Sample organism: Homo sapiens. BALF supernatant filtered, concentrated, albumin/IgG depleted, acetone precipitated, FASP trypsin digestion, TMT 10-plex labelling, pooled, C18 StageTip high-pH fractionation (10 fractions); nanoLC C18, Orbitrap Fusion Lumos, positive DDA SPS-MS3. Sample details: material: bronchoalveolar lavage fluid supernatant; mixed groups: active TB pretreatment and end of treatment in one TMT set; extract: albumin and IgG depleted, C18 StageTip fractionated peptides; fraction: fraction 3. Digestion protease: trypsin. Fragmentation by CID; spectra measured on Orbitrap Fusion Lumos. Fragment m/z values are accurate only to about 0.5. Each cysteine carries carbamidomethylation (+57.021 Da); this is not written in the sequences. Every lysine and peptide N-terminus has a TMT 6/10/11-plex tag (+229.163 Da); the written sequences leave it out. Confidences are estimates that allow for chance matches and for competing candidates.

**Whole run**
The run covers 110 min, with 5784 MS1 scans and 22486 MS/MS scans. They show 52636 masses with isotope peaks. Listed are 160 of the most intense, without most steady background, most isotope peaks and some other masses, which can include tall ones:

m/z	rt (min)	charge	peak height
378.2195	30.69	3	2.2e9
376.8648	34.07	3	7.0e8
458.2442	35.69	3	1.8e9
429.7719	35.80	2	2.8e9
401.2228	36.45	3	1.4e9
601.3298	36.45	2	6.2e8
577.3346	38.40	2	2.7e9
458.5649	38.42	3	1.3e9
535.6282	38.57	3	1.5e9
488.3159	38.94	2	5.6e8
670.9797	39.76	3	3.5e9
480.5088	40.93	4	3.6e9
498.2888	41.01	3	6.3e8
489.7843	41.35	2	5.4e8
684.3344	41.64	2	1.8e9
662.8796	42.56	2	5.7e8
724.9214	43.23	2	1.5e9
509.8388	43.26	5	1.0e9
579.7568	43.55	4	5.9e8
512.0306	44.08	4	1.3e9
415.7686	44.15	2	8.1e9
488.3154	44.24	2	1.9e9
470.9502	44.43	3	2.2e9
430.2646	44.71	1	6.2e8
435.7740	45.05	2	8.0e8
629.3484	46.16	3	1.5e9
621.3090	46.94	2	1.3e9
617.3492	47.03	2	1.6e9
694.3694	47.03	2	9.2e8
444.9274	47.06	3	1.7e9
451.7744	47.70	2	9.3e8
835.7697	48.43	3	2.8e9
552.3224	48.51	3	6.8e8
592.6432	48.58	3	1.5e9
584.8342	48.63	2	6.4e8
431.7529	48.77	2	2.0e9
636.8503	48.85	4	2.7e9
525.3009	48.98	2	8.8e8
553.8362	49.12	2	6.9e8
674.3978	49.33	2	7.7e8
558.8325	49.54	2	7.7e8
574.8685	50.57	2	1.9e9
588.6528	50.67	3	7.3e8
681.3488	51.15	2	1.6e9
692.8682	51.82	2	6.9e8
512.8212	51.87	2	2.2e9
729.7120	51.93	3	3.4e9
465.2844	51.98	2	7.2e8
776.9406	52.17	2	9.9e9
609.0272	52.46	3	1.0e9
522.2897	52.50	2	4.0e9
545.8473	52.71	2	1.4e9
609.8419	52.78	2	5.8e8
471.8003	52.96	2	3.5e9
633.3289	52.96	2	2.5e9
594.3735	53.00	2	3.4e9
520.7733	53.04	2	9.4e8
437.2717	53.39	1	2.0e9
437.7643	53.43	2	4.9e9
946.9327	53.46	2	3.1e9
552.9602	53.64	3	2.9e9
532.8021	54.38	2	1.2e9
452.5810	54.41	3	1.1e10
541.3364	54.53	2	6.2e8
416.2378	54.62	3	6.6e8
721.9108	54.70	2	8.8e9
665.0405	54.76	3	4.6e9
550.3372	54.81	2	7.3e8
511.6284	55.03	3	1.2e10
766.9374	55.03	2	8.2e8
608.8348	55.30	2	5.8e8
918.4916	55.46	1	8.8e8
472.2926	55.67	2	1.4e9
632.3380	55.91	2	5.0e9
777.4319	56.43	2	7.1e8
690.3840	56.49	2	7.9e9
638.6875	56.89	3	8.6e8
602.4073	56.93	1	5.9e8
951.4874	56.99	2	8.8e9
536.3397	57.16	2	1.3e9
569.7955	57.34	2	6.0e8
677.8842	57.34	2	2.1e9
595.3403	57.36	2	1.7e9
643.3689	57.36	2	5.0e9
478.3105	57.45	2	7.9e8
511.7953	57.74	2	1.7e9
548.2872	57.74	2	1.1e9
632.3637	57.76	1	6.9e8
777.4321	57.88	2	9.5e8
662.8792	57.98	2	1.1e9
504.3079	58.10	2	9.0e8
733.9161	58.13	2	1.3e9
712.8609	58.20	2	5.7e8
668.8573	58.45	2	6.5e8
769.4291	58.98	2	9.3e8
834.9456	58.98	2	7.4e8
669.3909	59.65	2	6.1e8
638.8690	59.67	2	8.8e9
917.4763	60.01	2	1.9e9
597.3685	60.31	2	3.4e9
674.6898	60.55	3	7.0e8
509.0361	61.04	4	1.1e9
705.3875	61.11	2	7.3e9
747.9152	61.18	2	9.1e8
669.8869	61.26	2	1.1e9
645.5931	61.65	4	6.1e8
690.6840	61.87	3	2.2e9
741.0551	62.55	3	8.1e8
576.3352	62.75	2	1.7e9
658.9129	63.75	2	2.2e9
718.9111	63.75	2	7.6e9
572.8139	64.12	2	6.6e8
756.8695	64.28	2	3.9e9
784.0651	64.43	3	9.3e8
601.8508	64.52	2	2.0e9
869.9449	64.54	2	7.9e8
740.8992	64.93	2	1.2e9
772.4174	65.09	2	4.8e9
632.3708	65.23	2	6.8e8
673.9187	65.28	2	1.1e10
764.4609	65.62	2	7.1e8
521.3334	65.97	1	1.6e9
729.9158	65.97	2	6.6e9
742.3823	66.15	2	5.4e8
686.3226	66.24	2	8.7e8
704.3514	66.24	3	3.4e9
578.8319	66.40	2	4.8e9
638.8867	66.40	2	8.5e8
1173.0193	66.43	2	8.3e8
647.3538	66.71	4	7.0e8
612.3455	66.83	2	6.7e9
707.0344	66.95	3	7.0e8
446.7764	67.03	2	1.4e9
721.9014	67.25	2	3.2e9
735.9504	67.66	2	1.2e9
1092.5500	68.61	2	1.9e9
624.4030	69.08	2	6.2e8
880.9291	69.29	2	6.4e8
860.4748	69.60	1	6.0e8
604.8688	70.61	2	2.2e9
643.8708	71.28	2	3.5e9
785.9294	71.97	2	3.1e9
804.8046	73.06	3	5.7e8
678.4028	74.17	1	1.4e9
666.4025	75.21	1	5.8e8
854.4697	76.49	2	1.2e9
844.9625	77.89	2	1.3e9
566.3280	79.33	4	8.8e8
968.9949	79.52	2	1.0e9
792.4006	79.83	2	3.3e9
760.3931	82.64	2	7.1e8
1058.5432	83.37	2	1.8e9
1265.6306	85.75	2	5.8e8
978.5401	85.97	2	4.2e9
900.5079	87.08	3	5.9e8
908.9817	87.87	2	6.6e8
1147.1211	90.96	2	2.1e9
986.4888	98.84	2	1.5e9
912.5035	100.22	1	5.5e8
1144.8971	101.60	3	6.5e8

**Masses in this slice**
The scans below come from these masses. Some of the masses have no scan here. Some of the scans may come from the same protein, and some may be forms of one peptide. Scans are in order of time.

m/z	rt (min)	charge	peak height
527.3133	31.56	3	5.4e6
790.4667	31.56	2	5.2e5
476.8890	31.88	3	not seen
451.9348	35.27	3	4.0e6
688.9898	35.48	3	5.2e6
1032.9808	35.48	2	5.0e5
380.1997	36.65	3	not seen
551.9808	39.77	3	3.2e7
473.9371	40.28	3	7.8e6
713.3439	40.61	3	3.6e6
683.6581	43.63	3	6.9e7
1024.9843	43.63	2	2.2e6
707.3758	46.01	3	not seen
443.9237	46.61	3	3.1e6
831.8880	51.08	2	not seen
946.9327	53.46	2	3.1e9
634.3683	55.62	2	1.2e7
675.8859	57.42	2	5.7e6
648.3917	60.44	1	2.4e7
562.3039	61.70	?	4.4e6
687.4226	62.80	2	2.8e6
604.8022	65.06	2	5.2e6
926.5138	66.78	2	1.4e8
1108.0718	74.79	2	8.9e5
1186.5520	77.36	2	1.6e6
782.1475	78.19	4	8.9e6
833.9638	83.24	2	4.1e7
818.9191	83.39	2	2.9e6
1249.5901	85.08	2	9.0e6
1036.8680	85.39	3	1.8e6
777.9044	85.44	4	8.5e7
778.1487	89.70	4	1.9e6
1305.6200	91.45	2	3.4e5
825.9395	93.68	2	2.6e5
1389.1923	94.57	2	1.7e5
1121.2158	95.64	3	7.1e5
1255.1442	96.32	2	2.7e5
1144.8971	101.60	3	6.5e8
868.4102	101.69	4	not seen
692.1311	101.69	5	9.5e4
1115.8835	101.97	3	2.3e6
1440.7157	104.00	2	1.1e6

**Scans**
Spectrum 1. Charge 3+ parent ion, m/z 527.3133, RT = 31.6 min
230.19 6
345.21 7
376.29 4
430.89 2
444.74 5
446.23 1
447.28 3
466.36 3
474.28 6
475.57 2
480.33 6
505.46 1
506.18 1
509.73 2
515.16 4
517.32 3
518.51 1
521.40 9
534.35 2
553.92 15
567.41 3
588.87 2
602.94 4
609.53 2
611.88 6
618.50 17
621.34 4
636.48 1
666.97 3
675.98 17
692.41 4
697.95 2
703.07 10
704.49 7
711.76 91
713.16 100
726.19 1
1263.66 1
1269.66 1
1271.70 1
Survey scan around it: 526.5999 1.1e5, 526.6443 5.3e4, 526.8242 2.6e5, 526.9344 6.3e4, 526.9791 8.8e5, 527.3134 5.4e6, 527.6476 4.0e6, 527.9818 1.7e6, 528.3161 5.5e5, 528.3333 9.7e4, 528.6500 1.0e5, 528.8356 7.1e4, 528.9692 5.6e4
What each peak is:
y1 +K 376.29
y2 +A 447.28
y3 +S 534.35
y4 +S 621.34
y5 +A 692.41
y7²⁺ +GK 553.92
y8²⁺ +E 618.50
b1 +D 345.21
b2 +E 474.28
b4²⁺ +GK 444.74
b5²⁺ +A 480.33
b7²⁺ +SS 567.41
b8²⁺ +A 602.94
y3-NH3 517.32
precursor-H2O³⁺ 521.40
y3-NH3 13C 518.51
Match: DEGKASSAK
Confidence in the match: 99%
Protein: Albumin (ALB, P02768)

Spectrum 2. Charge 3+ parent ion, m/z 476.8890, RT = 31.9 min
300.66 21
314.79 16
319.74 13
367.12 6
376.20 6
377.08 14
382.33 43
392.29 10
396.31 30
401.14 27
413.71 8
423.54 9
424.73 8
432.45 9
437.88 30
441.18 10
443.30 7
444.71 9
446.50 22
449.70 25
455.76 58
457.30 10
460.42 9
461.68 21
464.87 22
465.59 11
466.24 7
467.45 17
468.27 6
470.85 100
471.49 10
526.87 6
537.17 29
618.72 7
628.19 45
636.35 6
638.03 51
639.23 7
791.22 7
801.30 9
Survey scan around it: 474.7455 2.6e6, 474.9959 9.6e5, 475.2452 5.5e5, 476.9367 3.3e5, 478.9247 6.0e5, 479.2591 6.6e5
What each peak is:
y3 +SDR 377.08
y4 +C 537.17
y5 +T 638.03
y5²⁺ 319.74
y6 +Y 801.30
y6²⁺ 401.14
b1 +H 367.12
b4²⁺ +GGF 314.79
b5 +Y 791.22
b5²⁺ 396.31
b6²⁺ +T 446.50
b7²⁺ +C 526.87
b6-H2O²⁺ 437.88
b9-H2O²⁺ 618.72
b4 or b9²⁺ 628.19
precursor-H2O³⁺ 470.85
Match: HGGFYTCSDR
Confidence in the match: 99%
Protein: Plasma alpha-L-fucosidase (FUCA2, Q9BTY2)

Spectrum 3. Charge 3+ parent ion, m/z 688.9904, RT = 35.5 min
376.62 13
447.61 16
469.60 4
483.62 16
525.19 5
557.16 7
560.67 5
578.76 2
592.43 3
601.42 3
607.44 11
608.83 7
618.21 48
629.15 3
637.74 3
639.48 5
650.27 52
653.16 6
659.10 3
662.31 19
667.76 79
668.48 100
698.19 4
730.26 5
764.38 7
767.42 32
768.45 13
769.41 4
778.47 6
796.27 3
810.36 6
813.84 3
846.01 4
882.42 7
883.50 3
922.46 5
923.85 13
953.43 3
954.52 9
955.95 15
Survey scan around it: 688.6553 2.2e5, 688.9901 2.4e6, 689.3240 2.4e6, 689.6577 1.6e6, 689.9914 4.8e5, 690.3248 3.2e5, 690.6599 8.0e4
What each peak is:
y1 +K 376.62
y2 +A 447.61
y3 +C 607.44
y4 +C 767.42
y5 +D 882.42
y6 +A 953.43
b6²⁺ 483.62
b8²⁺ +M[Oxidation]A 592.43
b9²⁺ +D 650.27
y4 13C 768.45
y5 13C 883.50
Match: RETYGEM[Oxidation]ADCCAK
Confidence in the match: 99%
Protein: Albumin (ALB, P02768)

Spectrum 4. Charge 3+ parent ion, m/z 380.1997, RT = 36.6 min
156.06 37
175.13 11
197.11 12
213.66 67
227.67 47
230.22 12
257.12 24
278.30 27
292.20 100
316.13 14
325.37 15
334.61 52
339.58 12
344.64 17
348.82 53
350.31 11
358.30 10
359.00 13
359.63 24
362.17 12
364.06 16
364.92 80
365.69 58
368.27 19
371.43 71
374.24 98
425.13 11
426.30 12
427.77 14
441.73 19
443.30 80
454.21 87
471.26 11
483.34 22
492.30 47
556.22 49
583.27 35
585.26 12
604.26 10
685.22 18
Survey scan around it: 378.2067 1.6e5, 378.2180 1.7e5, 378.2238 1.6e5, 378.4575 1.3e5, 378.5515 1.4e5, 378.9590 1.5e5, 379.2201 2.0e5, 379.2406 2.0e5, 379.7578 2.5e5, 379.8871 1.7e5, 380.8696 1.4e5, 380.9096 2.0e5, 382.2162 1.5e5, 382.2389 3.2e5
What each peak is:
y1 +H 156.06
y2 +T 257.12
y3 +W 443.30
y4 +I 556.22
y5 +E 685.22
b2 +SH 454.21
b2²⁺ 227.67
b3 +E 583.27
b3²⁺ 292.20
b4²⁺ +I 348.82
b5²⁺ +W 441.73
b6²⁺ +T 492.30
y3-H2O 425.13
b6-H2O²⁺ 483.34
a2 426.30
precursor-H2O³⁺ 374.24
Match: SHEIWTH
Confidence in the match: 99%
Protein: Sex hormone-binding globulin (SHBG, P04278)

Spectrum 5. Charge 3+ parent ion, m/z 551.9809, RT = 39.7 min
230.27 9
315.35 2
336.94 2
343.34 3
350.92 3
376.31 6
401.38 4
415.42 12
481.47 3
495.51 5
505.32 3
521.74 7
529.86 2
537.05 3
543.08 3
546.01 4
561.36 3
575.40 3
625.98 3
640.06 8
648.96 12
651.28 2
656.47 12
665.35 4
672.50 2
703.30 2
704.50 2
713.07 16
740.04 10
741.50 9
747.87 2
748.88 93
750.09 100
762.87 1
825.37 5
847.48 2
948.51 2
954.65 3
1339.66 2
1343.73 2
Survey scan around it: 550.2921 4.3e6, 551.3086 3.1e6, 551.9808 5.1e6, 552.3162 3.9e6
What each peak is:
y1 +K 376.31
y2 +E 505.32
y3 +C 665.35
y4 +C 825.37
y6²⁺ +KE 656.47
b1 +L 343.34
b2²⁺ +K 350.92
b3²⁺ +E 415.42
b4²⁺ +C 495.51
b5²⁺ +C 575.40
b6²⁺ +E 640.06
a1 315.35
a2 672.50
precursor-H2O³⁺ 546.01
Match: LKECCEK
Confidence in the match: 45%
Lower-ranked matches: IKECCEK (prob. 45%)
The sequence fits with Ile and with Leu.
Protein: Albumin (ALB, P02768) (or a close relative)

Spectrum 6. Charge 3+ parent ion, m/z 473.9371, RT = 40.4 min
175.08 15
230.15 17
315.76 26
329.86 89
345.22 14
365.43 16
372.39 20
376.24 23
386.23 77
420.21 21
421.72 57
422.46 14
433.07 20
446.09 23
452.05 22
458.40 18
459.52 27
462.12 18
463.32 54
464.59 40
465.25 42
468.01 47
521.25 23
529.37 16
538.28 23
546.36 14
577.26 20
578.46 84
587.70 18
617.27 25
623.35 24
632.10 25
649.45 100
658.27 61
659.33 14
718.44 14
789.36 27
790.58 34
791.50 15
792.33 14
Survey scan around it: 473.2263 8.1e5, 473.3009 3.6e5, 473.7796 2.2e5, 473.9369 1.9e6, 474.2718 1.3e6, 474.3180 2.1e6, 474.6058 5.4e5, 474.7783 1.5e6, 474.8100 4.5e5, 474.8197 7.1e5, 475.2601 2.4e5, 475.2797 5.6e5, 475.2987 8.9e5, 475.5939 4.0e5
What each peak is:
y1 +R 175.08
y3 +VA 345.22
y4 +T 446.09
y5 +M 577.26
b1 +R 386.23
b6²⁺ 422.46
b8²⁺ +MT 538.28
b9²⁺ +V 587.70
b10²⁺ +A 623.35
b8-H2O²⁺ 529.37
precursor-H2O³⁺ 468.01
Match: RASGELMTVAR
Confidence in the match: 98%
Protein: Glutamate--cysteine ligase catalytic subunit (GCLC, P48506)

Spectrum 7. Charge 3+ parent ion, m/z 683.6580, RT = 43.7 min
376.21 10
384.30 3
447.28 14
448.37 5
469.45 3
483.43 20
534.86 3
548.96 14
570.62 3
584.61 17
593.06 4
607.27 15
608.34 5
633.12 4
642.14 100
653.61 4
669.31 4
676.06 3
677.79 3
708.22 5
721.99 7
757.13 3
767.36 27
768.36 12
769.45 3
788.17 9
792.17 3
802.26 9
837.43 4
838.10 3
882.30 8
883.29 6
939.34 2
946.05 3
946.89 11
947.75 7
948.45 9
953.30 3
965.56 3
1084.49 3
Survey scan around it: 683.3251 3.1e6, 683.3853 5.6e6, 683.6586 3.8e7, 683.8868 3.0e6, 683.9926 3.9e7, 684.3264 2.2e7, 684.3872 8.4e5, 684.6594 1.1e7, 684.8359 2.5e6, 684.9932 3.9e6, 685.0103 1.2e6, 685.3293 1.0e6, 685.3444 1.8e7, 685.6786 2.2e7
Compared with scan 3, the neutral mass is about 16.00 Da lighter. Recurring here: scan 3's b6²⁺, y1, y2, y3, y4, y5 and y6. Shifted by that mass, divided by the ion's charge: that scan's b8²⁺ to 584.61, b9²⁺ to 642.14.
What each peak is:
y1 +K 376.21
y2 +A 447.28
y3 +C 607.27
y4 +C 767.36
y4²⁺ 384.30
y5 +D 882.30
y6 +A 953.30
y7 +M 1084.49
b6 965.56
b6²⁺ 483.43
b7²⁺ +M 548.96
b8²⁺ +A 584.61
b9²⁺ +D 642.14
b10²⁺ +C 721.99
b11²⁺ +C 802.26
b12²⁺ +A 837.43
b6-NH3 948.45
y2 13C 448.37
y3 13C 608.34
y4 13C 768.36
y5 13C 883.29
Match: RETYGEMADCCAK
Confidence in the match: 99%
Protein: Albumin (ALB, P02768)

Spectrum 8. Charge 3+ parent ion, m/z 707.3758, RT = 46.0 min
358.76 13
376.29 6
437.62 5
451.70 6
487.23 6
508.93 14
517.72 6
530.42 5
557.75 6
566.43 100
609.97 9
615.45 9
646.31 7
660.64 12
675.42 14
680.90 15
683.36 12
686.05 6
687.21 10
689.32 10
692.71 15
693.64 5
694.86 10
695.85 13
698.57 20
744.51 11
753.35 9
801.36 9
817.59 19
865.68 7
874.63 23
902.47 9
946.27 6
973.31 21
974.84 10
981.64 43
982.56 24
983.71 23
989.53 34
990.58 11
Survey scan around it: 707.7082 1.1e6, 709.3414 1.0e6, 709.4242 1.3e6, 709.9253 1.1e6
What each peak is:
y4 487.23
y5 +Q 615.45
y7 +SV 801.36
y9 +ST 989.53
b2²⁺ +KE 358.76
b4²⁺ +WN 508.93
b5²⁺ +D 566.43
b7²⁺ +ST 660.64
b9²⁺ +SV 753.35
b10²⁺ +Q 817.59
b9-H2O²⁺ 744.51
b11-H2O²⁺ 865.68
y11²⁺ or b6²⁺ 609.97
b11²⁺ or a3 874.63
y8 or b3 902.47
y9 13C 990.58
Match: KEWNDSTSVQNPTR
Confidence in the match: 99%
Protein: Deoxynucleoside triphosphate triphosphohydrolase SAMHD1 (SAMHD1, Q9Y3Z3)

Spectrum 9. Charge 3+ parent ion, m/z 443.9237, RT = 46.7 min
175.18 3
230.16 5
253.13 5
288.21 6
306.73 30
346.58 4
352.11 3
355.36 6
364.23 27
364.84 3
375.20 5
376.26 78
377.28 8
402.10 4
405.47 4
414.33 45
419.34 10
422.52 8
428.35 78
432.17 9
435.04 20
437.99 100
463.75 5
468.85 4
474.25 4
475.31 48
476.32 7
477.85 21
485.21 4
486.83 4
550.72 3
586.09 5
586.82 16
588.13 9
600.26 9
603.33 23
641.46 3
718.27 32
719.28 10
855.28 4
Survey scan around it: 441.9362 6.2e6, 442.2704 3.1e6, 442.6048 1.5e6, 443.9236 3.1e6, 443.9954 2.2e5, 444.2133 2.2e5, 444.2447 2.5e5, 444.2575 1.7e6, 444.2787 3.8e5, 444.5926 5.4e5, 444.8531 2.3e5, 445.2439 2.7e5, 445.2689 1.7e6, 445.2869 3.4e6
What each peak is:
y1 +K 376.26
y2 +V 475.31
y3²⁺ +H 306.73
y4²⁺ +D 364.23
b2 +PF 474.25
b3 +E 603.33
b4 +D 718.27
b5 +H 855.28
b5²⁺ 428.35
b6²⁺ +V 477.85
b5-H2O²⁺ 419.34
b6-H2O²⁺ 468.85
precursor-H2O³⁺ 437.99
y1 13C 377.28
y2 13C 476.32
b4 13C 719.28
Match: PFEDHVK
Confidence in the match: 98%
Protein: Albumin (ALB, P02768)

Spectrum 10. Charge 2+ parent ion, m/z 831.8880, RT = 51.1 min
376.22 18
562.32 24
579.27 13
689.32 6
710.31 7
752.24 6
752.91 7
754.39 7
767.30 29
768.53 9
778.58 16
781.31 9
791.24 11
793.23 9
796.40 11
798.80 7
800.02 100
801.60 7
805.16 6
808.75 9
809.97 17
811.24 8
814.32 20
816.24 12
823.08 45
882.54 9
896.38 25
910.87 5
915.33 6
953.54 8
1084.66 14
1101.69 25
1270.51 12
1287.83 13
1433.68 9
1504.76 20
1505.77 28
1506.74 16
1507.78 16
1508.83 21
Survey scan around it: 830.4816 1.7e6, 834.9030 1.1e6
Compared with scan 7, this peptide measures about 386.19 Da lighter. Shared peaks include that scan's y1, y4, y5 and y6. Shifted by that mass: scan 7's b6 to 579.27 (b3 here).
What each peak is:
y1 +K 376.22
y4 +CCA 767.30
y5 +D 882.54
y6 +A 953.54
y9 +GEM 1270.51
b3 +YGE 579.27
b4 +M 710.31
b5 +A 781.31
b6 +D 896.38
precursor-H2O²⁺ 823.08
Match: YGEMADCCAK
Confidence in the match: 99%
Protein: Albumin (ALB, P02768)

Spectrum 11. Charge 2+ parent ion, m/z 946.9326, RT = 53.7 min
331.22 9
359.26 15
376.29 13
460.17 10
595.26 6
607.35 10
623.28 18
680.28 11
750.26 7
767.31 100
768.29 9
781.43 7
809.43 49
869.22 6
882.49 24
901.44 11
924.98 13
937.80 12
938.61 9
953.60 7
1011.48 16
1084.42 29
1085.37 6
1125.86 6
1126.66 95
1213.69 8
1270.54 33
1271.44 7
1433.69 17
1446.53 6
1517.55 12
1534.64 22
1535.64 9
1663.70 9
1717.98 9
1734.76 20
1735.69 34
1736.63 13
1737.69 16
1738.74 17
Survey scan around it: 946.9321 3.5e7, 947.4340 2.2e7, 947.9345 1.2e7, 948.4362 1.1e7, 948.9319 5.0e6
Relative to scan 7, the neutral mass is about 156.10 Da lighter. Recurring here: that scan's y1, y3, y4, y5, y6 and y7. Shifted by that mass: scan 7's b6 to 809.43 (b5 here).
What each peak is:
y1 +K 376.29
y3 +CA 607.35
y4 +C 767.31
y5 +D 882.49
y6 +A 953.60
y7 +M 1084.42
y8 +E 1213.69
y9 +G 1270.54
y10 +Y 1433.69
y11 +T 1534.64
b1 +E 359.26
b2 +T 460.17
b3 +Y 623.28
b4 +G 680.28
b5 +E 809.43
b7 +MA 1011.48
b8 +D 1126.66
b10 +CC 1446.53
b11 +A 1517.55
y4-NH3 750.26
a1 331.22
a3 595.26
a5 781.43
precursor-H2O²⁺ 937.80
y4 13C 768.29
y7 13C 1085.37
y9 13C 1271.44
y11 13C 1535.64
Match: ETYGEMADCCAK
Confidence in the match: 99%
Protein: Albumin (ALB, P02768)

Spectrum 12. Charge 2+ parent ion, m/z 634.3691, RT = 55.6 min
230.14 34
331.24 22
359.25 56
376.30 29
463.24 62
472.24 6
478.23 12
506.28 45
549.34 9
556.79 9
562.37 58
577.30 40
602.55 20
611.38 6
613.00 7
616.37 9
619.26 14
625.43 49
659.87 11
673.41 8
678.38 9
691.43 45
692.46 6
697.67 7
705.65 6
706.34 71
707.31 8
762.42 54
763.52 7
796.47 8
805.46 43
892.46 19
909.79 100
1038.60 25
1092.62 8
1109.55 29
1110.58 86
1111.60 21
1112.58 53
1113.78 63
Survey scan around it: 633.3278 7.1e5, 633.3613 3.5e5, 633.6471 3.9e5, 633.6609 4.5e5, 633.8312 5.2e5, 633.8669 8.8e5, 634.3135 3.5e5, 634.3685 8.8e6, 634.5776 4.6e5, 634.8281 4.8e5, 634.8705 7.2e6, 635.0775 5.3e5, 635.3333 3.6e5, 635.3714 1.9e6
What each peak is:
y1 +K 376.30
y2 +S 463.24
y3 +V 562.37
y4 +E 691.43
y5 +A 762.42
b1 +E 359.25
b2 +F 506.28
b3 +A 577.30
b4 +E 706.34
b5 +V 805.46
b6 +S 892.46
y4-H2O 673.41
a1 331.24
a2 478.23
a3 549.34
a4 678.38
precursor-H2O²⁺ 625.43
y4 13C 692.46
b4 13C 707.31
y5 13C 763.52
Match: EFAEVSK
Confidence in the match: 99%
Protein: Albumin (ALB, P02768)

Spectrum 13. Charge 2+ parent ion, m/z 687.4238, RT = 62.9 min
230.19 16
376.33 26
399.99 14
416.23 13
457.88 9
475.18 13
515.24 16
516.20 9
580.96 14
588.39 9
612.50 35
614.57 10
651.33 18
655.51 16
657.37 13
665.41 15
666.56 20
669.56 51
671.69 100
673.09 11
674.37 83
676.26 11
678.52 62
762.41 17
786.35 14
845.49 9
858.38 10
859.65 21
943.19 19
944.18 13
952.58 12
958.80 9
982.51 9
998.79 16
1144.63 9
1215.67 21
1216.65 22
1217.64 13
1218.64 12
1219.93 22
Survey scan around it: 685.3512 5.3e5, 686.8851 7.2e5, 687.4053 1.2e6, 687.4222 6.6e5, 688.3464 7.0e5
What each peak is:
y1 +K 376.33
y2 +V 475.18
y3 +I 588.39
y5 +QE 845.49
y6 +I 958.80
b2 +GE 416.23
b4 +IQ 657.37
b5 +E 786.35
b7 +IV 998.79
precursor-H2O²⁺ 678.52
Match: GEIQEIVK
Confidence in the match: 99%
Protein: Coatomer subunit beta' (COPB2, P35606)

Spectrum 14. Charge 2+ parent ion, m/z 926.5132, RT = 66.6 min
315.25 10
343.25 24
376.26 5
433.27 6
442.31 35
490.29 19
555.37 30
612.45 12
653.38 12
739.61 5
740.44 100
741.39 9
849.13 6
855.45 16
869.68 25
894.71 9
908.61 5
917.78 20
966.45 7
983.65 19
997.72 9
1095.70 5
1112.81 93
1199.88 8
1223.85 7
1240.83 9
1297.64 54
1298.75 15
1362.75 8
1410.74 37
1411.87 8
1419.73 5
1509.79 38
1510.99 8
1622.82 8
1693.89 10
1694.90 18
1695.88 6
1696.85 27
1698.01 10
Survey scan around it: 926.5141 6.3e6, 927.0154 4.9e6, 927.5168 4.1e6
What each peak is:
y1 +K 376.26
y2 +G 433.27
y3 +G 490.29
y4 +Y 653.38
y5 +S 740.44
y6 +D 855.45
y7 +Q 983.65
y10 +GQE 1297.64
y11 +L 1410.74
y12 +V 1509.79
b1 +I 343.25
b2 +V 442.31
b3 +L 555.37
b4 +G 612.45
b6 +QE 869.68
b7 +Q 997.72
b8 +D 1112.81
b10 +SY 1362.75
b11 +G 1419.73
y7-NH3 966.45
b8-NH3 1095.70
a1 315.25
precursor-H2O²⁺ 917.78
y5 13C 741.39
y10 13C 1298.75
y11 13C 1411.87
y12 13C 1510.99
Match: IVLGQEQDSYGGK
Confidence in the match: 99%
Protein: Serum amyloid P-component (APCS, P02743)

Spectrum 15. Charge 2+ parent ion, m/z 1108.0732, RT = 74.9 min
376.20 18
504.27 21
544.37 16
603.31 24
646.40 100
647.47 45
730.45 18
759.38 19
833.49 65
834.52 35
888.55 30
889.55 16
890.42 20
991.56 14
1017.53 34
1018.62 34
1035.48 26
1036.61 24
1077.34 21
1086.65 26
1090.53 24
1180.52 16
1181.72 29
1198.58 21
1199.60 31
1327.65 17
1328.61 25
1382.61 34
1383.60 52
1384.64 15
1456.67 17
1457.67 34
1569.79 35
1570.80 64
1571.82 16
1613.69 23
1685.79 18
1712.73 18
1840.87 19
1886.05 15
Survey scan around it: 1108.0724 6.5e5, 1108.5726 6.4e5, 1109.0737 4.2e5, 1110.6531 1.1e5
What each peak is:
y1 +K 376.20
y2 +Q 504.27
y3 +V 603.31
y5 +TE 833.49
y7 +SD 1035.48
y8 +Y 1198.58
y9 +E 1327.65
y10 +E 1456.67
y11 +I 1569.79
b4 646.40
b5 +I 759.38
b6 +E 888.55
b7 +E 1017.53
b8 +Y 1180.52
b10 +SD 1382.61
y13-H2O²⁺ 890.42
b4 13C 647.47
y5 13C 834.52
b6 13C 889.55
Match: TSLDIEEYSDTEVQK
Confidence in the match: 99%
Protein: Thiopurine S-methyltransferase (TPMT, P51580)

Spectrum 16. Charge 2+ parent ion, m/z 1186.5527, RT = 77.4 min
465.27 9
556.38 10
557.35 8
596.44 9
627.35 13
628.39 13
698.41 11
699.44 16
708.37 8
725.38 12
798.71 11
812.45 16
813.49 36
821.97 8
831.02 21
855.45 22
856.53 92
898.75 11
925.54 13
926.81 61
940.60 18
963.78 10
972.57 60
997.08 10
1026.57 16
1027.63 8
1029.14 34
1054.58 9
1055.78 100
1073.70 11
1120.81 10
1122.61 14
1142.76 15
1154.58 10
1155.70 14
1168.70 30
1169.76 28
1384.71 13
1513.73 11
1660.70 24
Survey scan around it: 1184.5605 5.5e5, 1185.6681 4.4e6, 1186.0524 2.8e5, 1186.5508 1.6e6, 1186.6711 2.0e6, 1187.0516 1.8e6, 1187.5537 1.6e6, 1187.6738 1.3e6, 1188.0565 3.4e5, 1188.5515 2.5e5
What each peak is:
b5 798.71
b7 +EV 1026.57
b8 +E 1155.70
b10 +ND 1384.71
b11 +E 1513.73
b12 +M[Oxidation] 1660.70
b12²⁺ 831.02
b15²⁺ +PAD 972.57
b3-H2O 596.44
b12-H2O²⁺ 821.97
a4 699.44
b7 13C 1027.63
Match: SHCIAEVENDEM[Oxidation]PADLPSL
Confidence in the match: 99%
Protein: Albumin (ALB, P02768)

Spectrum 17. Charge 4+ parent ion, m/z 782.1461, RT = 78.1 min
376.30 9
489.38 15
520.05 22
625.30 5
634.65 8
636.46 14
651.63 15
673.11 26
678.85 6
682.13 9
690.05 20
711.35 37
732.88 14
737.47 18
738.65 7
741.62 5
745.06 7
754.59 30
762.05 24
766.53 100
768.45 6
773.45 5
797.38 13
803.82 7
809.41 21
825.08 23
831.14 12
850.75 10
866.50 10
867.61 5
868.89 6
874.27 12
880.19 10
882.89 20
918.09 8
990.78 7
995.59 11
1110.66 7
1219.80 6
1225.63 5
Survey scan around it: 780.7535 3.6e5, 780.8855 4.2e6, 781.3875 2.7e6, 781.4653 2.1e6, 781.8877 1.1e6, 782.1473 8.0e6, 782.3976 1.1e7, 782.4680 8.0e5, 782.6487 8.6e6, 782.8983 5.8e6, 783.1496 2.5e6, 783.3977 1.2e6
What each peak is:
y1 +K 376.30
y2 +L 489.38
y3 +F 636.46
y4 +T 737.47
y5 +E 866.50
y6 +E 995.59
y7 +N[Deamidated] 1110.66
y8 +D 1225.63
y9²⁺ +H 682.13
b7²⁺ 520.05
b11²⁺ 773.45
b12²⁺ +A 809.41
b13²⁺ +F 882.89
b14³⁺ +H 634.65
b16³⁺ +DN[Deamidated] 711.35
b18³⁺ +EE 797.38
y4 13C 738.65
y5 13C 867.61
Match: LVRPEVDVM[Oxidation]CTAFHDN[Deamidated]EETFLK
Confidence in the match: 90%
Protein: Albumin (ALB, P02768)

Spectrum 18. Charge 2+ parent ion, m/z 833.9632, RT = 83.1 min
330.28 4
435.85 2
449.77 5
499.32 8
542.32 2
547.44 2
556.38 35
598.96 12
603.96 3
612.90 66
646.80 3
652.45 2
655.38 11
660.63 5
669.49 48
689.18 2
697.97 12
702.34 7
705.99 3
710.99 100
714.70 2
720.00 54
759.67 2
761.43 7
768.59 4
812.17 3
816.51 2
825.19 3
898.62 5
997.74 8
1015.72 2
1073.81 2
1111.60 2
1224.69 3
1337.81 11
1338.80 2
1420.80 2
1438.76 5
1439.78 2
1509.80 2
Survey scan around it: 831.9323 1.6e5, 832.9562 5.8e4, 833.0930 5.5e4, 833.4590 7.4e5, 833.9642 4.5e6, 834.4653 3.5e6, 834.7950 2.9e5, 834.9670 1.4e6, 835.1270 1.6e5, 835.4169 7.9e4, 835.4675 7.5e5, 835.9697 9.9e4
What each peak is:
y3 +TPL 330.28
y5 +LI 556.38
b5 761.43
b6 +H 898.62
b6²⁺ 449.77
b7 +V 997.74
b7²⁺ 499.32
b8 +N 1111.60
b9 +L 1224.69
b9²⁺ 612.90
b10 +I 1337.81
b10²⁺ 669.49
b11 +T 1438.76
b11²⁺ 720.00
b12²⁺ +P 768.59
y6-H2O 652.45
b11-H2O 1420.80
b11-H2O²⁺ 710.99
precursor-H2O²⁺ 825.19
b10 13C 1338.80
b11 13C 1439.78
Match: ESVTDHVNLITPL
Confidence in the match: 99%
Protein: Serum amyloid P-component (APCS, P02743)

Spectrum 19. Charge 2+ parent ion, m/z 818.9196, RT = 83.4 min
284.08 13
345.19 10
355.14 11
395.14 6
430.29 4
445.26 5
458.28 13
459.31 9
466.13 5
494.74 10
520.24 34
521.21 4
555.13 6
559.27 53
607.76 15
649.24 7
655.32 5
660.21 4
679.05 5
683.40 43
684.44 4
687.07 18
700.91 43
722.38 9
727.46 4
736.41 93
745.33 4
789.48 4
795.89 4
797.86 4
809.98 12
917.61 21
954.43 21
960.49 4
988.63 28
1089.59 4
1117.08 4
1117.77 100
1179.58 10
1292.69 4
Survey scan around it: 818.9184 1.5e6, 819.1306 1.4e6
What each peak is:
y4 520.24
y5 +E 649.24
y8 +PHA 954.43
y10 +PQ 1179.58
y11 +I 1292.69
b1 +D 345.19
b2 +I 458.28
b4 +PQ 683.40
b6 +PH 917.61
b7 +A 988.63
b7²⁺ 494.74
b8 +E 1117.77
b8²⁺ 559.27
b9²⁺ +P 607.76
b10²⁺ +W 700.91
b11²⁺ +A 736.41
a2 430.29
a4 655.32
a7 960.49
a8 1089.59
precursor-H2O²⁺ 809.98
y4 13C 521.21
b4 13C 684.44
Match: DIPQPHAEPWAF
Confidence in the match: 99%
Protein: Sex hormone-binding globulin (SHBG, P04278)

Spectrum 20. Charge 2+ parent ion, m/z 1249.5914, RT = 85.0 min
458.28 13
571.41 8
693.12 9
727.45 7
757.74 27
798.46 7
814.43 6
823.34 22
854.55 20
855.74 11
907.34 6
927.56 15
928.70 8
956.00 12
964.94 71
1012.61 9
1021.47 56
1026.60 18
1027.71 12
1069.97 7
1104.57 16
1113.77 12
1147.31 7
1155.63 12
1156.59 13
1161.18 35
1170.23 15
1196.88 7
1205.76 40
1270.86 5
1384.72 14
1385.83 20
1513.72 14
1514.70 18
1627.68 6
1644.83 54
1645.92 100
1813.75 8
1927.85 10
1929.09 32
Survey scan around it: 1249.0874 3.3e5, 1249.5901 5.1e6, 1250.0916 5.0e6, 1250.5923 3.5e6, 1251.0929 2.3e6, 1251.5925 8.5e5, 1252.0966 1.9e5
Relative to scan 16, this peptide measures about 126.08 Da heavier. The peaks in common include scan 16's b5, b7, b8, b10 and b11.
What each peak is:
y5 458.28
y6 +L 571.41
y9 +PAD 854.55
b4 727.45
b5 +A 798.46
b6 +E 927.56
b7 +V 1026.60
b8 +E 1155.63
b10 +ND 1384.72
b10²⁺ 693.12
b11 +E 1513.72
b12 +M 1644.83
b15 +PAD 1927.85
b12-NH3 1627.68
y9 13C 855.74
b6 13C 928.70
b7 13C 1027.71
Match: SHCIAEVENDEMPADLPSLAA
Confidence in the match: 99%
Protein: Albumin (ALB, P02768)

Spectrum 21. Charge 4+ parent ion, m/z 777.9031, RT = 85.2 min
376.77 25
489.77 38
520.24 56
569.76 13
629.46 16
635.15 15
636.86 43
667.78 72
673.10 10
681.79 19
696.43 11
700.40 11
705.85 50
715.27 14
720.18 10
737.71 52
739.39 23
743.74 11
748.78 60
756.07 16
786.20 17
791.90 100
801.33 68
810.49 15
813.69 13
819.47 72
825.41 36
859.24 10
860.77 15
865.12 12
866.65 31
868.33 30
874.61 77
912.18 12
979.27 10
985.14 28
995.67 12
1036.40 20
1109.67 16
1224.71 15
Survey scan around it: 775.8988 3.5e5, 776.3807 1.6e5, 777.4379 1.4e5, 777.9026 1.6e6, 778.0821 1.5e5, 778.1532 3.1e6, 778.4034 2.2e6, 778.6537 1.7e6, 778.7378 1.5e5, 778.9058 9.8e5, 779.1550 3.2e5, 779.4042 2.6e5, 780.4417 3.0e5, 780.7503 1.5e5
Against scan 17, the neutral mass is about 16.97 Da lighter. Shared peaks include scan 17's b7²⁺, y2, y3, y4, y5, y6 and y9²⁺. Moved by the same mass, divided by the ion's charge: scan 17's b12²⁺ to 801.33, b14³⁺ to 629.46.
What each peak is:
y2 +LK 489.77
y3 +F 636.86
y4 +T 737.71
y5 +E 866.65
y6 +E 995.67
y7 +N 1109.67
y8 +D 1224.71
y9²⁺ +H 681.79
y15²⁺ 1036.40
b7²⁺ 520.24
b8²⁺ +V 569.76
b9²⁺ +M 635.15
b10²⁺ +C 715.27
b12²⁺ +TA 801.33
b14³⁺ +FH 629.46
b15³⁺ +D 667.78
b17³⁺ +NE 748.78
b19³⁺ +ET 825.41
b21³⁺ or y13-H2O²⁺ 912.18
Match: LVRPEVDVMCTAFHDNEETFLK
Confidence in the match: 99%
Protein: Albumin (ALB, P02768)

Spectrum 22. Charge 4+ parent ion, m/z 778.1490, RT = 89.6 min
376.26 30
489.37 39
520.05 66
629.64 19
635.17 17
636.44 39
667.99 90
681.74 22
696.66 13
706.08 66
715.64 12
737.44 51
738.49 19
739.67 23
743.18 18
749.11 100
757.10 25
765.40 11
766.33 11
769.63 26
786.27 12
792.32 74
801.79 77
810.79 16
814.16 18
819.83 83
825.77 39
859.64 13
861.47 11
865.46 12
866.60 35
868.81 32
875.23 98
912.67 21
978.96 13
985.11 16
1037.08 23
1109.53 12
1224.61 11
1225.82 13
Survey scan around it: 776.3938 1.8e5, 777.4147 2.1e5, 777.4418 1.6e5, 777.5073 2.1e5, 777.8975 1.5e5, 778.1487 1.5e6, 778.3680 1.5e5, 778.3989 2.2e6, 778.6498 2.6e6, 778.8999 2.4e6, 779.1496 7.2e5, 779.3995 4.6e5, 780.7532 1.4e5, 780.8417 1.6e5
Compared with scan 21, the neutral mass is about 0.98 Da heavier. The peaks in common include scan 21's b15³⁺, b19³⁺, y2, y3, y4, y5, y7 and y8.
What each peak is:
y1 +K 376.26
y2 +L 489.37
y3 +F 636.44
y4 +T 737.44
y5 +E 866.60
y7 +NE 1109.53
y8 +D 1224.61
b10²⁺ 715.64
b12²⁺ +TA 801.79
b13²⁺ +F 875.23
b14³⁺ +H 629.64
b15³⁺ +D 667.99
b16³⁺ +N 706.08
b19³⁺ +EET 825.77
b11-H2O²⁺ 757.10
y4 13C 738.49
Match: LVR[Deamidated]PEVDVMCTAFHDNEETFLK
Confidence in the match: 55%
Lower-ranked matches: LVRPEVDVMCTAFHDN[Deamidated]EETFLK (prob. 15%); something unlisted (prob. 30%)
Localization is not certain.
Protein: Albumin (ALB, P02768), if the peptide is right

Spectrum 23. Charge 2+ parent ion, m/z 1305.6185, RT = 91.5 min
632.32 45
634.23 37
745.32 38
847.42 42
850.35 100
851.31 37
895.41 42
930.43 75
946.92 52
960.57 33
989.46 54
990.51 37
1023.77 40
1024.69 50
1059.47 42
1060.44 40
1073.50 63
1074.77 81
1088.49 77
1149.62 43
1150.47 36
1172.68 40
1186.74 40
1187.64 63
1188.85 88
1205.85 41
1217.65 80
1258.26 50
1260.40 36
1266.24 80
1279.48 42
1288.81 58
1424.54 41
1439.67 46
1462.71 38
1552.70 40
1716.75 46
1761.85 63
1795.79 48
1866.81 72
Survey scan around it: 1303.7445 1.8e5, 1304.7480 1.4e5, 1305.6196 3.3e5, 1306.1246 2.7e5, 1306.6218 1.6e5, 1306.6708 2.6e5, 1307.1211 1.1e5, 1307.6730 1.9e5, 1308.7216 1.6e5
What each peak is:
y9 989.46
y10 +C 1149.62
b3 +CNQ 632.32
b4 +I 745.32
b6 +AN 930.43
b7 +E 1059.47
b8 +L 1172.68
y9 13C 990.51
y10 13C 1150.47
Match: CNQIANELCECPELLGSAFR
Confidence in the match: 90%
Protein: Glutamate--cysteine ligase catalytic subunit (GCLC, P48506)

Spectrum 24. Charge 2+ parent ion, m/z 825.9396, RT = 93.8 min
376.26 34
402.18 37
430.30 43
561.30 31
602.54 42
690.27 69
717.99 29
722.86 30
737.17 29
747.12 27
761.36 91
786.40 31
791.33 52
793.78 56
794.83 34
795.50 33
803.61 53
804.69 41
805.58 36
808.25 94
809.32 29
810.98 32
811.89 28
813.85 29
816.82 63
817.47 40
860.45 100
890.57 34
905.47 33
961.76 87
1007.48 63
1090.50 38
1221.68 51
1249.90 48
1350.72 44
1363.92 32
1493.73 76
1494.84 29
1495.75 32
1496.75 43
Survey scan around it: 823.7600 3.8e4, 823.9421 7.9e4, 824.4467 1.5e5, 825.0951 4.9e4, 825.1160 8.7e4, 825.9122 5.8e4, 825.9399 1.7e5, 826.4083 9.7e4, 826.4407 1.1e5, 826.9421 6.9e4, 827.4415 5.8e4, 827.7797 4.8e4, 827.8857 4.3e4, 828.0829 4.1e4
What each peak is:
y6 791.33
y7 +V 890.57
y9 +EA 1090.50
y10 +M 1221.68
y11 +E 1350.72
b2 +AE 430.30
b3 +M 561.30
b4 +E 690.27
b5 +A 761.36
b6 +V 860.45
b7 +F 1007.48
y3 or a2 402.18
precursor-H2O²⁺ 816.82
Match: AEMEAVFLENLR
Confidence in the match: 99%
Protein: Putative hydroxypyruvate isomerase (HYI, Q5T013)

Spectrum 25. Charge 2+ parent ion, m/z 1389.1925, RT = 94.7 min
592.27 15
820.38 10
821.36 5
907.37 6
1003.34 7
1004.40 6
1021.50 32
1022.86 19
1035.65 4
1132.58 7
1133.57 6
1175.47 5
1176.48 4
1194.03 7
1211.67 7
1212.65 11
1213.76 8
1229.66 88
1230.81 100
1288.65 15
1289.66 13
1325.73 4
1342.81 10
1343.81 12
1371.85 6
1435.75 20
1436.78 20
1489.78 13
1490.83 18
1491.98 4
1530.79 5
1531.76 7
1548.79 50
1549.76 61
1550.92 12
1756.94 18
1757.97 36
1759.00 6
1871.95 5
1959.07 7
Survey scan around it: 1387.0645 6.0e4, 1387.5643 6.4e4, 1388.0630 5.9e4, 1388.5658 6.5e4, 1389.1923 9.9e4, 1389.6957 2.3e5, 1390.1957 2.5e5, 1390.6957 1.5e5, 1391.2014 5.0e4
What each peak is:
y9 1035.65
y10 +P 1132.58
y11 +P 1229.66
y12 +L 1342.81
y13 +F 1489.78
y16 +PGI 1756.94
b3 +SCD 592.27
b5 +VE 820.38
b6 +S 907.37
b7 +N 1021.50
b9 +PG 1175.47
b10 +I 1288.65
b11 +F 1435.75
b12 +L 1548.79
y11-H2O 1211.67
y11-NH3 1212.65
y12-NH3 1325.73
b7-H2O 1003.34
b12-H2O 1530.79
b12-NH3 1531.76
b5 13C 821.36
y10 13C 1133.57
b9 13C 1176.48
y11-NH3 13C 1213.76
b10 13C 1289.66
b11 13C 1436.78
Match: SCDVESNPGIFLPPGTQAEFNLR
Confidence in the match: 99%
Protein: Sex hormone-binding globulin (SHBG, P04278)

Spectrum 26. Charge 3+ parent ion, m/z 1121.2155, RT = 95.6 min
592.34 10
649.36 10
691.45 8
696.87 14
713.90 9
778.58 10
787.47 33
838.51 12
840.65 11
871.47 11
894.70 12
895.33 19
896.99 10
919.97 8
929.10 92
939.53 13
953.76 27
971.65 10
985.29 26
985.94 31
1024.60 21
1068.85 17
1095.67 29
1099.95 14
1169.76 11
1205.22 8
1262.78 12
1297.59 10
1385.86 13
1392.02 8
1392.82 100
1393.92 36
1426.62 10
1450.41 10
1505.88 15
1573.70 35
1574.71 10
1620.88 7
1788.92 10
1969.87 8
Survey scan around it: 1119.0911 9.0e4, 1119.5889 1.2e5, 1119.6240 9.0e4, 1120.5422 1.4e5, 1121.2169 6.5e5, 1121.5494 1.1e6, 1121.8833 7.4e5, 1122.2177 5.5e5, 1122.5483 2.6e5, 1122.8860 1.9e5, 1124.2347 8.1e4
What each peak is:
y3 +ESK 592.34
y4 +V 691.45
y5 +F 838.51
y7 +AD 1024.60
y8 +A 1095.67
y11 +PSL 1392.82
y11²⁺ 696.87
y12 +L 1505.88
y13 +D 1620.88
y15 +PA 1788.92
y15²⁺ 895.33
b6 939.53
b9 +END 1297.59
b9²⁺ 649.36
b10 +E 1426.62
b10²⁺ 713.90
b11 +M[Oxidation] 1573.70
b11²⁺ 787.47
b13²⁺ +PA 871.47
b14²⁺ +D 929.10
b15 +L 1969.87
b15²⁺ 985.94
b19²⁺ 1169.76
b20²⁺ +A 1205.22
b21²⁺ +D 1262.78
b23²⁺ +FV 1385.86
b24²⁺ +E 1450.41
b14-H2O²⁺ 919.97
y11 13C 1393.92
b11 13C 1574.71
Match: HCIAEVENDEM[Oxidation]PADLPSLAADFVESK
Confidence in the match: 99%
Protein: Albumin (ALB, P02768)

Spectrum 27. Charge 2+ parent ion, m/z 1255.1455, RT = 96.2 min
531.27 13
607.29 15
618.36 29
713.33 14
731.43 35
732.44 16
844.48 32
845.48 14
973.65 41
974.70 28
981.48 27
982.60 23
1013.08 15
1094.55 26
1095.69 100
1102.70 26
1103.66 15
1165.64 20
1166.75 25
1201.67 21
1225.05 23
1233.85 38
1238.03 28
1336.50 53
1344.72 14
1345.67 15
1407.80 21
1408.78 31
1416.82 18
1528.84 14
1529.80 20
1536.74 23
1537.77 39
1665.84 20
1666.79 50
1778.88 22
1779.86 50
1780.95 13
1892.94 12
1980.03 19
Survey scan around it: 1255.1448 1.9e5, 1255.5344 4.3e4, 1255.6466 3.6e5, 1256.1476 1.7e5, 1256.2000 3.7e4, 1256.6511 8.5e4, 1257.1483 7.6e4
What each peak is:
y5 607.29
y8 +CTI 981.48
y9 +L 1094.55
y10 +A 1165.64
y12 +NQ 1407.80
y13 +E 1536.74
y14 +E 1665.84
y15 +L 1778.88
b3 +EAT 531.27
b4 +S 618.36
b5 +I 731.43
b6 +L 844.48
b7 +E 973.65
b8 +E 1102.70
b10 +NQ 1344.72
b12 +AL 1528.84
b5-H2O 713.33
b5 13C 732.44
b6 13C 845.48
b7 13C 974.70
b8 13C 1103.66
b10 13C 1345.67
Match: EATSILEENQALCTITSFPR
Confidence in the match: 99%
Protein: Glutamate--cysteine ligase catalytic subunit (GCLC, P48506)

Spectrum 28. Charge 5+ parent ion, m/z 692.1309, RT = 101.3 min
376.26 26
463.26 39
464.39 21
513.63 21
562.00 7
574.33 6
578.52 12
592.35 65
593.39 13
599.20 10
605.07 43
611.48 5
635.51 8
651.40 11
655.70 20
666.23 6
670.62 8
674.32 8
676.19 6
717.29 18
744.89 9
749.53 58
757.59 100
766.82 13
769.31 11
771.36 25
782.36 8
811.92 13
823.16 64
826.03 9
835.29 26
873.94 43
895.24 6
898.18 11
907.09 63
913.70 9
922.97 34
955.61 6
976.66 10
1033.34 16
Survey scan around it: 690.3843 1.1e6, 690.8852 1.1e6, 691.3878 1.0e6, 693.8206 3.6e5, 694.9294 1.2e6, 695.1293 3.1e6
Against scan 26, the neutral mass is about 94.99 Da heavier. The peaks in common include that scan's y3. Shifted by that mass, divided by the ion's charge: that scan's b14²⁺ to 976.66 (b15²⁺ here), b15²⁺ to 1033.34 (b16²⁺ here).
What each peak is:
y1 +K 376.26
y2 +S 463.26
y3 +E 592.35
y9²⁺ 605.07
y13²⁺ 823.16
b7²⁺ 513.63
b8²⁺ +E 578.52
b9²⁺ +N 635.51
b11²⁺ +DE 757.59
b15²⁺ 976.66
b16²⁺ +L 1033.34
y3-H2O 574.33
y4-NH3 674.32
b14-H2O²⁺ or y15-H2O²⁺ 898.18
y15²⁺ or b14²⁺ 907.09
y3 13C 593.39
Match: SHCIAEVENDEMPADLPSLAADFVESK and an aluminium ion in place of three protons (+23.958 Da), position not fixed by the fragments
Confidence in the match: 90%
Protein: Albumin (ALB, P02768)

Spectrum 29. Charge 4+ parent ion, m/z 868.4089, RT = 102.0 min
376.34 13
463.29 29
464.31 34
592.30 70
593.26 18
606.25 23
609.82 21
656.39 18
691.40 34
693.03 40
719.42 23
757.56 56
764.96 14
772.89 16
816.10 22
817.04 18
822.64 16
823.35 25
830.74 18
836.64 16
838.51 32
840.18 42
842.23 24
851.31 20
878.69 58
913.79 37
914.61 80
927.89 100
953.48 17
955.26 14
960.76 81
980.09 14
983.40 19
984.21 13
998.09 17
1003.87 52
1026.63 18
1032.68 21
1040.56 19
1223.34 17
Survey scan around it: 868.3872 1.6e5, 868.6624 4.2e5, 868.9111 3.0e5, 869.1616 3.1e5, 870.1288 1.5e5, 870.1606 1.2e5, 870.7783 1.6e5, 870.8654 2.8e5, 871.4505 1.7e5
What each peak is:
y1 +K 376.34
y2 +S 463.29
y3 +E 592.30
y4 +V 691.40
y5 +F 838.51
y6 +D 953.48
y15²⁺ 913.79
y20²⁺ 1223.34
b6²⁺ 464.31
b7 +V 1026.63
b10²⁺ +END 693.03
b11²⁺ +E 757.56
b12²⁺ +M 823.35
b15²⁺ +PAD[Cation:Ca] 983.40
y3 13C 593.26
Match: SHCIAEVENDEMPADLPSLAADFVESK plus a calcium ion in place of two protons (+37.947 Da), site not determined
Confidence in the match: 40%
Lower-ranked matches: something unlisted (prob. 60%)
Protein: Albumin (ALB, P02768), if the peptide is right

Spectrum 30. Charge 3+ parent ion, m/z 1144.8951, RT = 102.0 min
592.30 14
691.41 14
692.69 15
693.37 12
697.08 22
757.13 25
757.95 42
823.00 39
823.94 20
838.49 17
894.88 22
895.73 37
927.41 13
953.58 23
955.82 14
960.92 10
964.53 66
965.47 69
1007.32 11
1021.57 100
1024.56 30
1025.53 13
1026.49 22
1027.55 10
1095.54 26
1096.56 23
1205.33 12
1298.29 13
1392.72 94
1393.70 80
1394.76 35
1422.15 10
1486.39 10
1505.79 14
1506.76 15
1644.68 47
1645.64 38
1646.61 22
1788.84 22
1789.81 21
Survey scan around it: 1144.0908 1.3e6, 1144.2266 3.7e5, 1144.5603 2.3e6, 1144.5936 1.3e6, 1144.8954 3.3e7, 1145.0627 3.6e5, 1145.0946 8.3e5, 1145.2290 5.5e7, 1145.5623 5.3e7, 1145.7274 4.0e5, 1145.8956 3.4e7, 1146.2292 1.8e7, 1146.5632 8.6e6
Against scan 20, the neutral mass is about 934.50 Da heavier. Shared peaks include that scan's b6, b7, b10²⁺ and b12. Shifted by that mass: that scan's y5 to 1392.72 (y11 here), y6 to 1505.79 (y12 here), y9 to 1788.84 (y15 here).
What each peak is:
y3 +ESK 592.30
y4 +V 691.41
y5 +F 838.49
y6 +D 953.58
y7 +A 1024.56
y8 +A 1095.54
y11 +PSL 1392.72
y11²⁺ 697.08
y12 +L 1505.79
y15 +PAD 1788.84
y15²⁺ 894.88
y16²⁺ +M 960.92
b6 927.41
b7 +V 1026.49
b10²⁺ +END 692.69
b12 +EM 1644.68
b12²⁺ 823.00
b15²⁺ +PAD 964.53
b20²⁺ 1205.33
b22²⁺ +AD 1298.29
y7 13C 1025.53
b7 13C 1027.55
y11 13C 1393.70
y12 13C 1506.76
b12 13C 1645.64
y15 13C 1789.81
Match: SHCIAEVENDEMPADLPSLAADFVESK
Confidence in the match: 99%
Protein: Albumin (ALB, P02768)

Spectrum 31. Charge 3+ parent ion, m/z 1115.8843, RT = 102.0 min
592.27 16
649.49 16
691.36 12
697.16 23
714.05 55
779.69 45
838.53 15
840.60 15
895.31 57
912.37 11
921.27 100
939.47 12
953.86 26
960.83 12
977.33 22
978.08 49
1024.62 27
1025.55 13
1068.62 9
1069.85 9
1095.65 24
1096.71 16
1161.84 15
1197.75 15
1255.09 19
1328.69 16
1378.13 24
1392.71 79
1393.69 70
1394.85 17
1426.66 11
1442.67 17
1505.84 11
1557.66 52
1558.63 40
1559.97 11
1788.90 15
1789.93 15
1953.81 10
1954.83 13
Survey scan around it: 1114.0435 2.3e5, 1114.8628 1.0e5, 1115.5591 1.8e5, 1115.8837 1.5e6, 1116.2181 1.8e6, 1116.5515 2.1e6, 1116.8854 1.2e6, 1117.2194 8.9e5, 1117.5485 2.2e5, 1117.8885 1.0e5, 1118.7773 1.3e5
Compared with scan 26, this peptide measures about 15.99 Da lighter. The peaks in common include that scan's y5, y7, y8, y11, y11²⁺, y12, y15 and y15²⁺. Shifted by that mass, divided by the ion's charge: that scan's b11 to 1557.66, b11²⁺ to 779.69, b14²⁺ to 921.27, b15 to 1953.81, b19²⁺ to 1161.84.
What each peak is:
y3 +ESK 592.27
y4 +V 691.36
y5 +F 838.53
y7 +AD 1024.62
y8 +A 1095.65
y11 +PSL 1392.71
y11²⁺ 697.16
y12 +L 1505.84
y15 +PAD 1788.90
y15²⁺ 895.31
y16²⁺ +M 960.83
b5 840.60
b6 +V 939.47
b7 +E 1068.62
b9²⁺ +ND 649.49
b10 +E 1426.66
b10²⁺ 714.05
b11 +M 1557.66
b11²⁺ 779.69
b14²⁺ +PAD 921.27
b15 +L 1953.81
b15²⁺ 977.33
b17²⁺ +PS 1069.85
b19²⁺ +LA 1161.84
b23²⁺ 1378.13
b24²⁺ +E 1442.67
b14-H2O²⁺ or b14-NH3²⁺ 912.37
y7 13C 1025.55
y8 13C 1096.71
y11 13C 1393.69
b11 13C 1558.63
y15 13C 1789.93
b15 13C 1954.83
Match: HCIAEVENDEMPADLPSLAADFVESK
Confidence in the match: 99%
Protein: Albumin (ALB, P02768)

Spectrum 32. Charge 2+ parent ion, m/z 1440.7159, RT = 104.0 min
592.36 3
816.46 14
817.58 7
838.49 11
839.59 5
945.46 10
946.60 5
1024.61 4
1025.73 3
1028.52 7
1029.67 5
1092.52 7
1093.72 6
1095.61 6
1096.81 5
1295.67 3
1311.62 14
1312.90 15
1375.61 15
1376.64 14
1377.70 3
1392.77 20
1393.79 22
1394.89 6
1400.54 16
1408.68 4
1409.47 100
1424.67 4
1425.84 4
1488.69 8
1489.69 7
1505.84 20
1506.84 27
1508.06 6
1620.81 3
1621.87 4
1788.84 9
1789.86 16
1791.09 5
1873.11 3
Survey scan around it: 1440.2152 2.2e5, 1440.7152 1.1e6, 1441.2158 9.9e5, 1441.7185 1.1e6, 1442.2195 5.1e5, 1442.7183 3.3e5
Against scan 26, this peptide measures about 481.21 Da lighter. The peaks in common include that scan's y3, y5, y7, y8, y11, y12, y13 and y15. Shifted by that mass: that scan's b9 to 816.46 (b5 here), b10 to 945.46 (b6 here), b11 to 1092.52 (b7 here), b15 to 1488.69 (b11 here).
What each peak is:
y3 +ESK 592.36
y5 +FV 838.49
y7 +AD 1024.61
y8 +A 1095.61
y10 +SL 1295.67
y11 +P 1392.77
y12 +L 1505.84
y13 +D 1620.81
y15 +PA 1788.84
b5 816.46
b6 +E 945.46
b7 +M[Oxidation] 1092.52
b10 +PAD 1375.61
b11 +L 1488.69
b5 13C 817.58
y5 13C 839.59
b6 13C 946.60
y7 13C 1025.73
b10 13C 1376.64
y11 13C 1393.79
b11 13C 1489.69
Match: EVENDEM[Oxidation]PADLPSLAADFVESK
Confidence in the match: 99%
Protein: Albumin (ALB, P02768)

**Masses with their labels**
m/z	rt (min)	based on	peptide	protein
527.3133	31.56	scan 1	DEGKASSAK	ALB
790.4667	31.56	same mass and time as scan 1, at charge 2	DEGKASSAK	ALB
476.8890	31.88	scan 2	HGGFYTCSDR	FUCA2
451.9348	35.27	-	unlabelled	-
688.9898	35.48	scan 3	RETYGEM[Oxidation]ADCCAK	ALB
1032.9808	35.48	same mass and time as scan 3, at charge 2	RETYGEM[Oxidation]ADCCAK	ALB
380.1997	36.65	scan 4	SHEIWTH	SHBG
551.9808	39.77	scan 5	LKECCEK (I or L uncertain)	ALB (or a close relative)
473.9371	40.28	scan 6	RASGELMTVAR	GCLC
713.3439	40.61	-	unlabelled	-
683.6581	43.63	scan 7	RETYGEMADCCAK	ALB
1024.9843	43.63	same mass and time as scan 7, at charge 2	RETYGEMADCCAK	ALB
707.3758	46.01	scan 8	KEWNDSTSVQNPTR	SAMHD1
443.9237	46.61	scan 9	PFEDHVK	ALB
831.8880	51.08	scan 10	YGEMADCCAK	ALB
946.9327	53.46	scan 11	ETYGEMADCCAK	ALB
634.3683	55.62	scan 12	EFAEVSK	ALB
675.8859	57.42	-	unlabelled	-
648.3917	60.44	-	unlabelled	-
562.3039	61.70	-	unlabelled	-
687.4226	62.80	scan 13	GEIQEIVK	COPB2
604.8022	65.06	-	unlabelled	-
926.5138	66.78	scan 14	IVLGQEQDSYGGK	APCS
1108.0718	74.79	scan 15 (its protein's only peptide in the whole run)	TSLDIEEYSDTEVQK	TPMT (rests on one peptide)
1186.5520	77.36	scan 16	SHCIAEVENDEM[Oxidation]PADLPSL	ALB
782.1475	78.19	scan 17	LVRPEVDVM[Oxidation]CTAFHDN[Deamidated]EETFLK	ALB
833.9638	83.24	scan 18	ESVTDHVNLITPL	APCS
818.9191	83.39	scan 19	DIPQPHAEPWAF	SHBG
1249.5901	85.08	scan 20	SHCIAEVENDEMPADLPSLAA	ALB
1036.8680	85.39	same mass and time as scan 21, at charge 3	LVRPEVDVMCTAFHDNEETFLK	ALB
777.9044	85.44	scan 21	LVRPEVDVMCTAFHDNEETFLK	ALB
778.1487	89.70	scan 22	LVR[Deamidated]PEVDVMCTAFHDNEETFLK (uncertain)	ALB, if the peptide is right
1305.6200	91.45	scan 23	CNQIANELCECPELLGSAFR	GCLC
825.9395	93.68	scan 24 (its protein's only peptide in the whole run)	AEMEAVFLENLR	HYI (rests on one peptide)
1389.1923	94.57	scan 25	SCDVESNPGIFLPPGTQAEFNLR	SHBG
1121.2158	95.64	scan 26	HCIAEVENDEM[Oxidation]PADLPSLAADFVESK	ALB
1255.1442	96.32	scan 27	EATSILEENQALCTITSFPR	GCLC
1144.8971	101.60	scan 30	SHCIAEVENDEMPADLPSLAADFVESK	ALB
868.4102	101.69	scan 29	SHCIAEVENDEMPADLPSLAADFVESK and a calcium ion in place of two protons (+37.947 Da), position not fixed by the fragments (only a guess)	ALB, if the peptide is right
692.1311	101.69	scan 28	SHCIAEVENDEMPADLPSLAADFVESK plus an aluminium ion in place of three protons (+23.958 Da), site not determined	ALB
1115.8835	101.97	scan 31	HCIAEVENDEMPADLPSLAADFVESK	ALB
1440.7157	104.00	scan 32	EVENDEM[Oxidation]PADLPSLAADFVESK	ALB

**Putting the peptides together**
- Scans 1, 3, 5, 7, 9, 10, 11, 12, 16, 17, 20, 21, 26, 28, 30, 31 and 32: 13 peptides of Albumin (ALB, P02768). These scans cover residues 59-65, 105-117, 139-160, 211-219, 251-257, 299-305 and 311-337 of its 609 residues. 1 of the peptides could also come from a close relative. Scans 22 and 29 may belong here too.
- Scans 4, 19 and 25: 3 peptides of Sex hormone-binding globulin (SHBG, P04278). These scans cover residues 216-250 and 382-388 of its 402 residues.
- Scans 6, 23 and 27: 3 peptides of Glutamate--cysteine ligase catalytic subunit (GCLC, P48506). These scans cover residues 130-149, 565-575 and 605-624 of its 637 residues.
- Scans 14 and 18: 2 peptides of Serum amyloid P-component (APCS, P02743). These scans cover residues 33-45 and 150-162 of its 223 residues.